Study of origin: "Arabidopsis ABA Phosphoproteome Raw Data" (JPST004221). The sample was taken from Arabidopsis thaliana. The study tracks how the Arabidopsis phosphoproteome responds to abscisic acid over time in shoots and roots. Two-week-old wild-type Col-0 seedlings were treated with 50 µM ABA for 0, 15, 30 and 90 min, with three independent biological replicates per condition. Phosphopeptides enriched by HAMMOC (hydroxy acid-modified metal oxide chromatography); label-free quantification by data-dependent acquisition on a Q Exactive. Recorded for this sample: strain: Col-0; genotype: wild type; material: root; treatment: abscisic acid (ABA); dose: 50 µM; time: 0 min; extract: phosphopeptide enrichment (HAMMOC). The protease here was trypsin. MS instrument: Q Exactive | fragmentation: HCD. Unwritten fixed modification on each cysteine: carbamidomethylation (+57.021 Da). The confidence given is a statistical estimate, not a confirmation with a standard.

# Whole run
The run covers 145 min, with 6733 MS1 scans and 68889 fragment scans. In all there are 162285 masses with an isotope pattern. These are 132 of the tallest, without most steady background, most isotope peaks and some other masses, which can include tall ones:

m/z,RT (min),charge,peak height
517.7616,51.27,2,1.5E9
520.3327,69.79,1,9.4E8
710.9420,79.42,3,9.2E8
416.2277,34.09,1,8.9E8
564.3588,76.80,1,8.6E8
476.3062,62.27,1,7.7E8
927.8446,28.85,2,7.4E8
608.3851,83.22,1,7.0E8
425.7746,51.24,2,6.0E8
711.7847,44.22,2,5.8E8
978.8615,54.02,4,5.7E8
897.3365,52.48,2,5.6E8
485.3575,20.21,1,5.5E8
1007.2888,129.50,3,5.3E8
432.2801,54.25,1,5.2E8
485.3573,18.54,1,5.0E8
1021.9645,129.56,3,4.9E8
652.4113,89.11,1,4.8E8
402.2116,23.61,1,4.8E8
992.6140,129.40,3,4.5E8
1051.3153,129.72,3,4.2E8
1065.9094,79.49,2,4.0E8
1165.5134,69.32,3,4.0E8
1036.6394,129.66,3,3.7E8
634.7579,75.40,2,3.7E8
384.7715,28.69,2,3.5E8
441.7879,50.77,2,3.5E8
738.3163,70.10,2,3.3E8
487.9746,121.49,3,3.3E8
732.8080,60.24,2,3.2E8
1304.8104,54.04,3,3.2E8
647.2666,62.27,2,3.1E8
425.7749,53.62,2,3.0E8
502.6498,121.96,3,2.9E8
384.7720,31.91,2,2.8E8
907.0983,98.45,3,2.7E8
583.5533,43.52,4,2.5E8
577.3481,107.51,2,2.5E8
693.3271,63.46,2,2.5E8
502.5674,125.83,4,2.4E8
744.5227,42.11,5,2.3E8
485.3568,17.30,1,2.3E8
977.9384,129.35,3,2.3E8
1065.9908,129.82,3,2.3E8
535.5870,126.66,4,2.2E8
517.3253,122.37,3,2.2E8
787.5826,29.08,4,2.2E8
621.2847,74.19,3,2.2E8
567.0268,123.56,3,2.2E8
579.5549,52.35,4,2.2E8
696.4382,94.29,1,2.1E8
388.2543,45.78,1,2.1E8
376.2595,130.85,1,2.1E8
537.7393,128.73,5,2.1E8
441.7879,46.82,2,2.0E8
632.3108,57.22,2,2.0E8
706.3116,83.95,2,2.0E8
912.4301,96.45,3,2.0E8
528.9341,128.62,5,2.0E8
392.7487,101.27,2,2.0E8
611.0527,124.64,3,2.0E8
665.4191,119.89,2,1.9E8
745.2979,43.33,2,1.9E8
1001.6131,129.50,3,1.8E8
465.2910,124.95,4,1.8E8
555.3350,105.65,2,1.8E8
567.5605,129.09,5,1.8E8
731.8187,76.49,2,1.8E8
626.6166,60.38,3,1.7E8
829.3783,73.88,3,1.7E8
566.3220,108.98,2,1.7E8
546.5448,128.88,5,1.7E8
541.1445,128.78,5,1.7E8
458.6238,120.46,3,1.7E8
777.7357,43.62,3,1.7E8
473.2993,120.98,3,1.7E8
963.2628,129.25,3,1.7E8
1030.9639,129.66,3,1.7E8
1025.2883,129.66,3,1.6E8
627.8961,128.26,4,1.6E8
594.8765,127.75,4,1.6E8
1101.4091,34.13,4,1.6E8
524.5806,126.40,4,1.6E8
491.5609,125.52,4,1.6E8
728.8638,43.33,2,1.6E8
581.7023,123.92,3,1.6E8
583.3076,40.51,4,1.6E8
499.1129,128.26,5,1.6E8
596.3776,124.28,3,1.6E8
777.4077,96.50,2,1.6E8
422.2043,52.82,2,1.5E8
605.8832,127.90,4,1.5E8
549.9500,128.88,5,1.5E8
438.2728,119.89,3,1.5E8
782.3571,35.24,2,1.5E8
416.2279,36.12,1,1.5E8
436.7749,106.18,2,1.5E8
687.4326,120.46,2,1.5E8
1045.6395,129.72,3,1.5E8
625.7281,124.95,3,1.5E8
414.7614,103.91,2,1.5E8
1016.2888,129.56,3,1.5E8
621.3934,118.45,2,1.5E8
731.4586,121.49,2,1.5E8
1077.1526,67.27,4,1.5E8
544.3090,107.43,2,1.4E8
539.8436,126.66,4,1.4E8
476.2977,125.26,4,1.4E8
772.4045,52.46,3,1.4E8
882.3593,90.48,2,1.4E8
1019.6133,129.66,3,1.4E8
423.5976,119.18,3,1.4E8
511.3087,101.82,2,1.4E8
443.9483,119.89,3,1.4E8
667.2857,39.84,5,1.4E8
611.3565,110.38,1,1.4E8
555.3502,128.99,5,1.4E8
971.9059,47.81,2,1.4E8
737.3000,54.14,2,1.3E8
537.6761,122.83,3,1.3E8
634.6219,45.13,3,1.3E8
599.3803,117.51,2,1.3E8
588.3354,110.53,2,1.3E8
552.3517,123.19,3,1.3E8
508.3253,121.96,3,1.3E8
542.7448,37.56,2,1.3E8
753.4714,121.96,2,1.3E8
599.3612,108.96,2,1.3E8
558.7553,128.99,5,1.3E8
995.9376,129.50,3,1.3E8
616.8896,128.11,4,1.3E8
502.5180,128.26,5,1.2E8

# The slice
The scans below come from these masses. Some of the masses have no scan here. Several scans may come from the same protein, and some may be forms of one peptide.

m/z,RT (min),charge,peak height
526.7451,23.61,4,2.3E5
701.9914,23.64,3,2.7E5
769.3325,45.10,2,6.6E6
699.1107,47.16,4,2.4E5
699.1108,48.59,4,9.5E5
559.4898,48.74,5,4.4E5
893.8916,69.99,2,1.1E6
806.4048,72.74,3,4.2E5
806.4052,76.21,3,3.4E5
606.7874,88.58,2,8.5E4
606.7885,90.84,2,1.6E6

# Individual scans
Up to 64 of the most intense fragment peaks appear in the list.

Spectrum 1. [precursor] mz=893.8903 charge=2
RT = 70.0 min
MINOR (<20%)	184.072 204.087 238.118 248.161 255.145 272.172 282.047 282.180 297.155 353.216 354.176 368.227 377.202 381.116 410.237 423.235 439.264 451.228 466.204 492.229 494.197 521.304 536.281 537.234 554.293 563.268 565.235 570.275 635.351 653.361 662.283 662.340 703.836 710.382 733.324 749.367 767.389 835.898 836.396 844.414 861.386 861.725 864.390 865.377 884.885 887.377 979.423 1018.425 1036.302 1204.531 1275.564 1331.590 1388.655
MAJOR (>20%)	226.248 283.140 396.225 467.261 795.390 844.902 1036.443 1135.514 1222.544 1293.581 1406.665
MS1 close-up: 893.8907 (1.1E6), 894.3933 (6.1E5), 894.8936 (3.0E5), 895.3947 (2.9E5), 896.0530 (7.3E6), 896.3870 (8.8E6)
Best match: GGS[Phospho]VLASVGDDSVADETK, probability 99%
Annotated peaks: 248.161 -> y2+ | 377.202 -> y3+ | 492.229 -> y4+ | 563.268 -> y5+ | 662.340 -> y6+ | 749.367 -> y7+ | 864.390 -> y8+ | 979.423 -> y9+ | 1036.443 -> y10+ | 1135.514 -> y11+ | 1222.544 -> y12+ | 1293.581 -> y13+ | 1406.665 -> y14+ | 703.836 -> y14++ | 865.377 -> y17++ | 282.047 -> b3+ | 381.116 -> b4+ | 494.197 -> b5+ | 565.235 -> b6+ | 1018.425 -> y10-H2O+ | 1204.531 -> y12-H2O+ | 1275.564 -> y13-H2O+ | 1388.655 -> y14-H2O+ | 184.072 -> b3-H3PO4+ | 283.140 -> b4-H3PO4+ | 396.225 -> b5-H3PO4+ | 467.261 -> b6-H3PO4+ | 554.293 -> b7-H3PO4+ | 653.361 -> b8-H3PO4+ | 733.324 -> b8-H2O+ | 710.382 -> b9-H3PO4+ | 466.204 -> a5+ | 844.902 -> parent-H3PO4++ | 884.885 -> parent-H2O++

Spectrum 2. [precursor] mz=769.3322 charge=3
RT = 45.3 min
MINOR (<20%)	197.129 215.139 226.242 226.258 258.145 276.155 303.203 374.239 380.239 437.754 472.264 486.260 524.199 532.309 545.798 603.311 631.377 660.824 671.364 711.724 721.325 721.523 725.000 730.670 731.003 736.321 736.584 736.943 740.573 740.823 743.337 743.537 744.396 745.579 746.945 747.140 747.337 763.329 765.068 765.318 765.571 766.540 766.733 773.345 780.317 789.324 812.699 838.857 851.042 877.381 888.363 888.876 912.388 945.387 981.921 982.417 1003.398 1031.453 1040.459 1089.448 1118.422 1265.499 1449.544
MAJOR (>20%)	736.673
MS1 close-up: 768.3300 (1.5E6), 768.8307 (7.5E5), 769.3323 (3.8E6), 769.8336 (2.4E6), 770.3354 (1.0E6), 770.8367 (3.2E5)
Best match: KGTQQDDDDDFS[Phospho]DKVSAAGVK, probability 99%
Annotated peaks: 303.203 -> y3+ | 374.239 -> y4+ | 532.309 -> y6+ | 631.377 -> y7+ | 380.239 -> y8++ | 437.754 -> y9++ | 1089.448 -> y20++ | 773.345 -> b7+ | 888.363 -> b8+ | 1003.398 -> b9+ | 1118.422 -> b10+ | 1265.499 -> b11+ | 258.145 -> y6-NH3++ | 472.264 -> y10-H3PO4++ | 545.798 -> y11-H3PO4++ | 603.311 -> y12-H3PO4++ | 660.824 -> y13-H3PO4++ | 1040.459 -> y20-H3PO4++ | 1449.544 -> b13-H3PO4+ | 789.324 -> b14-H3PO4++ | 838.857 -> b15-H3PO4++ | 981.921 -> b19-H3PO4++ | 1031.453 -> b20-H3PO4++ | 736.673 -> parent-H3PO4+++ | 763.329 -> parent-H2O+++ | 982.417 -> b19-H3PO4++ isotope

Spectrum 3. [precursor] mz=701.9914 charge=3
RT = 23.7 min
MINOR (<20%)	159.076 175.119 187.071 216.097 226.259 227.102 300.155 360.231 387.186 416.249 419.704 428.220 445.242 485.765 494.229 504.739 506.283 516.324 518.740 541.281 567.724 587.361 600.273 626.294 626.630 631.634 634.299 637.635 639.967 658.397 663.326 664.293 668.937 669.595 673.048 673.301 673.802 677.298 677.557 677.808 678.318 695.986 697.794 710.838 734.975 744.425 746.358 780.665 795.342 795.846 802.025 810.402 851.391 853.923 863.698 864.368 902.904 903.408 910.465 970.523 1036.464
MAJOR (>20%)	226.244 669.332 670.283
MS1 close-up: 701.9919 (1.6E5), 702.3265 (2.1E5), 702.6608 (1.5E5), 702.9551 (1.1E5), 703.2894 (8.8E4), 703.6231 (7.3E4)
Best match: DAISKAHDS[Phospho]EPEAEKPTAK, probability 99%
Annotated peaks: 416.249 -> y4+ | 744.425 -> y7+ | 970.523 -> y9+ | 485.765 -> y9++ | 795.342 -> y14++ | 902.904 -> y16++ | 639.967 -> y17+++ | 187.071 -> b2+ | 300.155 -> b3+ | 387.186 -> b4+ | 419.704 -> b8++ | 567.724 -> b10++ | 541.281 -> y10-H2O++ | 710.838 -> y13-H3PO4++ | 746.358 -> y14-H3PO4++ | 810.402 -> y15-H3PO4++ | 853.923 -> y16-H3PO4++ | 910.465 -> y17-H3PO4++ | 1036.464 -> b10-H3PO4+ | 518.740 -> b10-H3PO4++ | 159.076 -> a2+ | 669.332 -> parent-H3PO4+++ | 695.986 -> parent-H2O+++ | 227.102 -> internal EP | 795.846 -> y14++ isotope | 903.408 -> y16++ isotope

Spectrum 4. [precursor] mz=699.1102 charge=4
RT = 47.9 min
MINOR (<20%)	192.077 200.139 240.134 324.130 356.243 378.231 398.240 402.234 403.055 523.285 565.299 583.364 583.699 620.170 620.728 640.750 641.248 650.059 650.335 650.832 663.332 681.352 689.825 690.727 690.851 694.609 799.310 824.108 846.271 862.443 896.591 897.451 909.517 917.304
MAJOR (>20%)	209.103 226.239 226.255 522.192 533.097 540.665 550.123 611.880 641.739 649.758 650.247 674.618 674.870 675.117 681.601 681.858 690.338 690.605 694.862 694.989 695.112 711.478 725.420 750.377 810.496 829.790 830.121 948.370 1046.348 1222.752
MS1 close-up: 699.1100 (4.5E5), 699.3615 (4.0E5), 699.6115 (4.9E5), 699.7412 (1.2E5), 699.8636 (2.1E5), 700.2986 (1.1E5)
Best match: AHDS[Phospho]EPEAEKPTAKPAGTGKPLIAAVK, probability 90%
Annotated peaks: 711.478 -> y7+ | 356.243 -> y7++ | 896.591 -> y9+ | 1222.752 -> y13+ | 611.880 -> y13++ | 810.496 -> y17++ | 540.665 -> y17+++ | 583.364 -> y18+++ | 650.059 -> y20+++ | 725.420 -> y22+++ | 824.108 -> y24+++ | 862.443 -> y25+++ | 681.352 -> y26++++ | 209.103 -> b2+ | 324.130 -> b3+ | 620.170 -> b5+ | 846.271 -> b7+ | 917.304 -> b8+ | 1046.348 -> b9+ | 694.989 -> b20+++ | 522.192 -> b5-H3PO4+ | 948.370 -> b9-H3PO4+ | 674.618 -> parent-H3PO4++++ | 694.609 -> parent-H2O++++ | 398.240 -> internal KPTA | 583.699 -> y18+++ isotope | 674.870 -> parent-H3PO4++++ isotope | 675.117 -> parent-H3PO4++++ 2nd isotope | 681.601 -> y26++++ isotope | 681.858 -> y26++++ 2nd isotope | 694.862 -> parent-H2O++++ isotope | 695.112 -> parent-H2O++++ 2nd isotope

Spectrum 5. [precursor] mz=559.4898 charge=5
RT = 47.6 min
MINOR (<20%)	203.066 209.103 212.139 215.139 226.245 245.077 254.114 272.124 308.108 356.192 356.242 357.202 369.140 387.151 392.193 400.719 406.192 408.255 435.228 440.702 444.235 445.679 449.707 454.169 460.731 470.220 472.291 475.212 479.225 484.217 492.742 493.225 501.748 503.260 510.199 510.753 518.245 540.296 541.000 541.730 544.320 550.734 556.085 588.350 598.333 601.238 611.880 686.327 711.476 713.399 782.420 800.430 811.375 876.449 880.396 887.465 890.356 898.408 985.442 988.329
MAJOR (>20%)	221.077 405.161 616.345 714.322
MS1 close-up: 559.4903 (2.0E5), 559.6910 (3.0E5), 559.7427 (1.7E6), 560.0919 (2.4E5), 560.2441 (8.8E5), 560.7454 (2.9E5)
Best match: AHDS[Phospho]EPEAEKPTAKPAGTGKPLIAAVK, probability 45%; else AHDSEPEAEKPT[Phospho]AKPAGTGKPLIAAVK, probability 10%
Annotated peaks, taking the likeliest candidate: 711.476 -> y7+ | 356.242 -> y7++ | 611.880 -> y13++ | 408.255 -> y13+++ | 209.103 -> b2+ | 556.085 -> parent-NH3^5

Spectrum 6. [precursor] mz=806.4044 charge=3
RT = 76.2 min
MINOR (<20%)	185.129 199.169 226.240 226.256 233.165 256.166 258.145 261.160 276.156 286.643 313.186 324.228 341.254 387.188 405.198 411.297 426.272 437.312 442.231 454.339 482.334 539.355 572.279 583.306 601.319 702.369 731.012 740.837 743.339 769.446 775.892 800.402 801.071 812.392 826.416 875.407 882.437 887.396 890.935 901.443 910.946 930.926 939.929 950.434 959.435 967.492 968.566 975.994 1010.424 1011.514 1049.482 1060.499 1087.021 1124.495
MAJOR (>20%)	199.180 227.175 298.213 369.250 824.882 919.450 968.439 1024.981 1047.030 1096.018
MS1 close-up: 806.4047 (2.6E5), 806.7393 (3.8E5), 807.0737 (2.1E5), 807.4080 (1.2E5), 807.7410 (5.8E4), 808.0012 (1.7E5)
Best match: LLAALGETPAAERPASS[Phospho]TPVEEK, probability 45%; else LLAALGETPAAERPAS[Phospho]STPVEEK, probability 45%; else LLAALGETPAAERPASST[Phospho]PVEEK, probability 5%
Annotated peaks, taking the likeliest candidate: 276.156 -> y2+ | 405.198 -> y3+ | 601.319 -> y5+ | 702.369 -> y6+ | 1124.495 -> y10+ | 740.837 -> y13++ | 824.882 -> y15++ | 875.407 -> y16++ | 939.929 -> y17++ | 968.439 -> y18++ | 1024.981 -> y19++ | 1060.499 -> y20++ | 1096.018 -> y21++ | 731.012 -> y21+++ | 227.175 -> b2+ | 298.213 -> b3+ | 369.250 -> b4+ | 482.334 -> b5+ | 539.355 -> b6+ | 769.446 -> b8+ | 258.145 -> y2-H2O+ | 387.188 -> y3-H2O+ | 583.306 -> y5-H2O+ | 775.892 -> y15-H3PO4++ | 826.416 -> y16-H3PO4++ | 890.935 -> y17-H3PO4++ | 930.926 -> y17-H2O++ | 919.450 -> y18-H3PO4++ | 959.435 -> y18-H2O++ | 975.994 -> y19-H3PO4++ | 1011.514 -> y20-H3PO4++ | 1047.030 -> y21-H3PO4++ | 1087.021 -> y21-H2O++ | 199.180 -> a2+ | 341.254 -> a4+ | 454.339 -> a5+ | 800.402 -> parent-H2O+++ | 185.129 -> internal LA | 256.166 -> internal LAA | 313.186 -> internal AALG

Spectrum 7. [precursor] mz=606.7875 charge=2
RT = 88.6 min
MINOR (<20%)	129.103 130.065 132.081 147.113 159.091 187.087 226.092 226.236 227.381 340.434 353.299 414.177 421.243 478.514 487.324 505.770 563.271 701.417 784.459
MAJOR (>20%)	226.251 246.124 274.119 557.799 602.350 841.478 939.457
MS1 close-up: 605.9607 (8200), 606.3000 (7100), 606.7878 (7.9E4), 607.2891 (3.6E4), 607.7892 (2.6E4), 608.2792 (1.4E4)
Best match: SWGT[Phospho]VDLNLK, probability 99%
Annotated peaks: 147.113 -> y1+ | 487.324 -> y4+ | 602.350 -> y5+ | 701.417 -> y6+ | 939.457 -> y8+ | 563.271 -> y9++ | 274.119 -> b2+ | 129.103 -> y1-H2O+ | 784.459 -> y7-H3PO4+ | 841.478 -> y8-H3PO4+ | 421.243 -> y8-H3PO4++ | 414.177 -> b4-H3PO4+ | 246.124 -> a2+ | 557.799 -> parent-H3PO4++ | 159.091 -> Imm-W

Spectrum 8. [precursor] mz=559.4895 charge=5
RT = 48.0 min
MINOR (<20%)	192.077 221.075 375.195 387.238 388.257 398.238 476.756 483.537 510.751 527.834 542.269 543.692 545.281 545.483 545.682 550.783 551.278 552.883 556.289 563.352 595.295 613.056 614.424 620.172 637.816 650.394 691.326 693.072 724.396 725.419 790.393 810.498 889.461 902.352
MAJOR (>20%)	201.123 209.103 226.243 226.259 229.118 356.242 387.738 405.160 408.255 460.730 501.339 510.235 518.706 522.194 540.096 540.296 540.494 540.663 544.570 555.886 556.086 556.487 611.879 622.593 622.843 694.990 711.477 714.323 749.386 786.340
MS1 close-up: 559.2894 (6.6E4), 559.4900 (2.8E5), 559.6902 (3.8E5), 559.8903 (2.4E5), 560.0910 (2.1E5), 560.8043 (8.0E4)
The same neutral mass as scan 4, in a different charge state and at about the same time. Recurring here: scan 4's b5+, b20+++, y7+, y7++, y13++, y17++, y17+++ and y22+++.
Best match: AHDS[Phospho]EPEAEKPTAKPAGTGKPLIAAVK, probability 90%
Annotated peaks: 388.257 -> y4+ | 501.339 -> y5+ | 614.424 -> y6+ | 711.477 -> y7+ | 356.242 -> y7++ | 527.834 -> y11++ | 563.352 -> y12++ | 611.879 -> y13++ | 408.255 -> y13+++ | 810.498 -> y17++ | 540.663 -> y17+++ | 693.072 -> y21+++ | 725.419 -> y22+++ | 545.281 -> y26^5 | 209.103 -> b2+ | 620.172 -> b5+ | 786.340 -> b14++ | 694.990 -> b20+++ | 522.194 -> b5-H3PO4+ | 555.886 -> parent-H2O^5 | 556.086 -> parent-NH3^5 | 398.238 -> internal KPTA | 545.483 -> y26^5 isotope | 545.682 -> y26^5 2nd isotope | 556.289 -> parent-NH3^5 isotope | 556.487 -> parent-NH3^5 2nd isotope

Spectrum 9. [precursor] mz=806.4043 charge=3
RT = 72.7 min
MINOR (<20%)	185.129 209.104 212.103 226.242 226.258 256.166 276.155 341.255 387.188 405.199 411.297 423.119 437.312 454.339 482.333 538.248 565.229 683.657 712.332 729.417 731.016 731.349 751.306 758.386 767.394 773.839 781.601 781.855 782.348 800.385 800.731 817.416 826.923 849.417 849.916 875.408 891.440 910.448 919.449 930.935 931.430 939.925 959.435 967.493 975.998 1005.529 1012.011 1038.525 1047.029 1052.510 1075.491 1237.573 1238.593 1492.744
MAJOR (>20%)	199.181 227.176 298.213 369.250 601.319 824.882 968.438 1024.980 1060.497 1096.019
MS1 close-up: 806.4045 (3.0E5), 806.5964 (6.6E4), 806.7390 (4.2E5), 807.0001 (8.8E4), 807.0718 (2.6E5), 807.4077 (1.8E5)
Best match: LLAALGETPAAERPASST[Phospho]PVEEK, probability 40%; else LLAALGETPAAERPASS[Phospho]TPVEEK, probability 30%; else LLAALGETPAAERPAS[Phospho]STPVEEK, probability 30%
Annotated peaks, taking the likeliest candidate: 276.155 -> y2+ | 405.199 -> y3+ | 601.319 -> y5+ | 824.882 -> y15++ | 875.408 -> y16++ | 939.925 -> y17++ | 968.438 -> y18++ | 1024.980 -> y19++ | 1060.497 -> y20++ | 1096.019 -> y21++ | 731.016 -> y21+++ | 227.176 -> b2+ | 298.213 -> b3+ | 369.250 -> b4+ | 482.333 -> b5+ | 387.188 -> y3-H2O+ | 919.449 -> y18-H3PO4++ | 959.435 -> y18-H2O++ | 975.998 -> y19-H3PO4++ | 1047.029 -> y21-H3PO4++ | 199.181 -> a2+ | 341.255 -> a4+ | 454.339 -> a5+ | 800.731 -> parent-NH3+++ | 185.129 -> internal LA | 256.166 -> internal LAA | 731.349 -> y21+++ isotope

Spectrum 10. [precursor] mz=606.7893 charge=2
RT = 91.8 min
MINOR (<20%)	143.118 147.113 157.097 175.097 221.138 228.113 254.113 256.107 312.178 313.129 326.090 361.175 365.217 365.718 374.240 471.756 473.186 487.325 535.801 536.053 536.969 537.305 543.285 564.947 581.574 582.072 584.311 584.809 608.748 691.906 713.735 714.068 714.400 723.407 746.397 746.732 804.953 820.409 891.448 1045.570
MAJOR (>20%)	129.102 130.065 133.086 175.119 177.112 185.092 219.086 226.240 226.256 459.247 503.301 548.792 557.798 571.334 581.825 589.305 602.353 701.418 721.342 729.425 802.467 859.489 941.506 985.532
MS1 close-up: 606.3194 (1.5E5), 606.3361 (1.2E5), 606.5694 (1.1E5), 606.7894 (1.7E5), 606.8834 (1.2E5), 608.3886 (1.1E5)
The same precursor as scan 7, but 3 min later. A modification may sit on another residue here, which would move the fragments between the two sites. Shared peaks include that scan's y1+, y4+, y5+ and y6+.
Best match: S[Phospho]WGTVDLNLK, probability 99%
Annotated peaks: 147.113 -> y1+ | 374.240 -> y3+ | 487.325 -> y4+ | 602.353 -> y5+ | 701.418 -> y6+ | 802.467 -> y7+ | 859.489 -> y8+ | 1045.570 -> y9+ | 129.102 -> y1-H2O+ | 256.107 -> b2-H3PO4+ | 313.129 -> b3-H3PO4+ | 326.090 -> a2+ | 557.798 -> parent-H3PO4++

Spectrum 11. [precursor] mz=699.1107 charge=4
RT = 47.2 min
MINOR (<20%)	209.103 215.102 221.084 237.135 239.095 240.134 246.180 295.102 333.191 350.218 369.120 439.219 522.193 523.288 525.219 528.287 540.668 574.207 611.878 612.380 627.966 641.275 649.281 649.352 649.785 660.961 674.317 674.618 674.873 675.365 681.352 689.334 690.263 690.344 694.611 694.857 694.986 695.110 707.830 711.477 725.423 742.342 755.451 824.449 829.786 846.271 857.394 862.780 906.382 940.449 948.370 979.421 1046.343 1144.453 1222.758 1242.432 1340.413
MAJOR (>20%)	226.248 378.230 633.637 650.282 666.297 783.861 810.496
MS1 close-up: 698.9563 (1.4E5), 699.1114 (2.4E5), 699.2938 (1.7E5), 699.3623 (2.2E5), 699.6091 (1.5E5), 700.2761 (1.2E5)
Same precursor as scan 4. Recurring here: that scan's b20+++, y7+, y13+, y13++, y17++, y17+++, y22+++ and y26++++.
Best match: AHDS[Phospho]EPEAEKPTAKPAGTGKPLIAAVK, probability 90%
Annotated peaks: 246.180 -> y2+ | 711.477 -> y7+ | 1222.758 -> y13+ | 611.878 -> y13++ | 810.496 -> y17++ | 540.668 -> y17+++ | 725.423 -> y22+++ | 681.352 -> y26++++ | 209.103 -> b2+ | 846.271 -> b7+ | 1046.343 -> b9+ | 694.986 -> b20+++ | 522.193 -> b5-H3PO4+ | 948.370 -> b9-H3PO4+ | 674.618 -> parent-H3PO4++++ | 694.611 -> parent-H2O++++ | 694.857 -> parent-NH3++++ | 612.380 -> y13++ isotope | 674.873 -> parent-H3PO4++++ isotope | 695.110 -> parent-NH3++++ isotope

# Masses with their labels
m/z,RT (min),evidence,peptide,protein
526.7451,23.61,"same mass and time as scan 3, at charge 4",DAISKAHDS[Phospho]EPEAEKPTAK,Eukaryotic translation initiation factor 5B (A0A7G2E3E1)
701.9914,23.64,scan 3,DAISKAHDS[Phospho]EPEAEKPTAK,Eukaryotic translation initiation factor 5B (A0A7G2E3E1)
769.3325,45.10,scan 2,KGTQQDDDDDFS[Phospho]DKVSAAGVK,Eukaryotic translation initiation factor 5B (A0A7G2E3E1)
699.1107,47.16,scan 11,AHDS[Phospho]EPEAEKPTAKPAGTGKPLIAAVK,Eukaryotic translation initiation factor 5B (A0A7G2E3E1)
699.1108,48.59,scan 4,AHDS[Phospho]EPEAEKPTAKPAGTGKPLIAAVK,Eukaryotic translation initiation factor 5B (A0A7G2E3E1)
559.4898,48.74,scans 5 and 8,AHDS[Phospho]EPEAEKPTAKPAGTGKPLIAAVK,Eukaryotic translation initiation factor 5B (A0A7G2E3E1)
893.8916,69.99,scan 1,GGS[Phospho]VLASVGDDSVADETK,Eukaryotic translation initiation factor 5B (A0A7G2E3E1)
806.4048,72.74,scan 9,LLAALGETPAAERPASST[Phospho]PVEEK (site uncertain),Eukaryotic translation initiation factor 5B (A0A7G2E3E1)
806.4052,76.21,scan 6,LLAALGETPAAERPASS[Phospho]TPVEEK (site uncertain),Eukaryotic translation initiation factor 5B (A0A7G2E3E1)
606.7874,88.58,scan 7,SWGT[Phospho]VDLNLK,Eukaryotic translation initiation factor 5B (A0A7G2E3E1)
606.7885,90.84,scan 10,S[Phospho]WGTVDLNLK,Eukaryotic translation initiation factor 5B (A0A7G2E3E1)

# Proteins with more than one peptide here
- Scans 1, 2, 3, 4, 6, 7, 8, 9, 10 and 11: 6 peptides of Eukaryotic translation initiation factor 5B (AT9943_LOCUS5686, A0A7G2E3E1). These scans cover residues 72-92, 252-269, 306-328, 604-613 and 633-664 of its 1311 residues. Scan 5 may belong here too.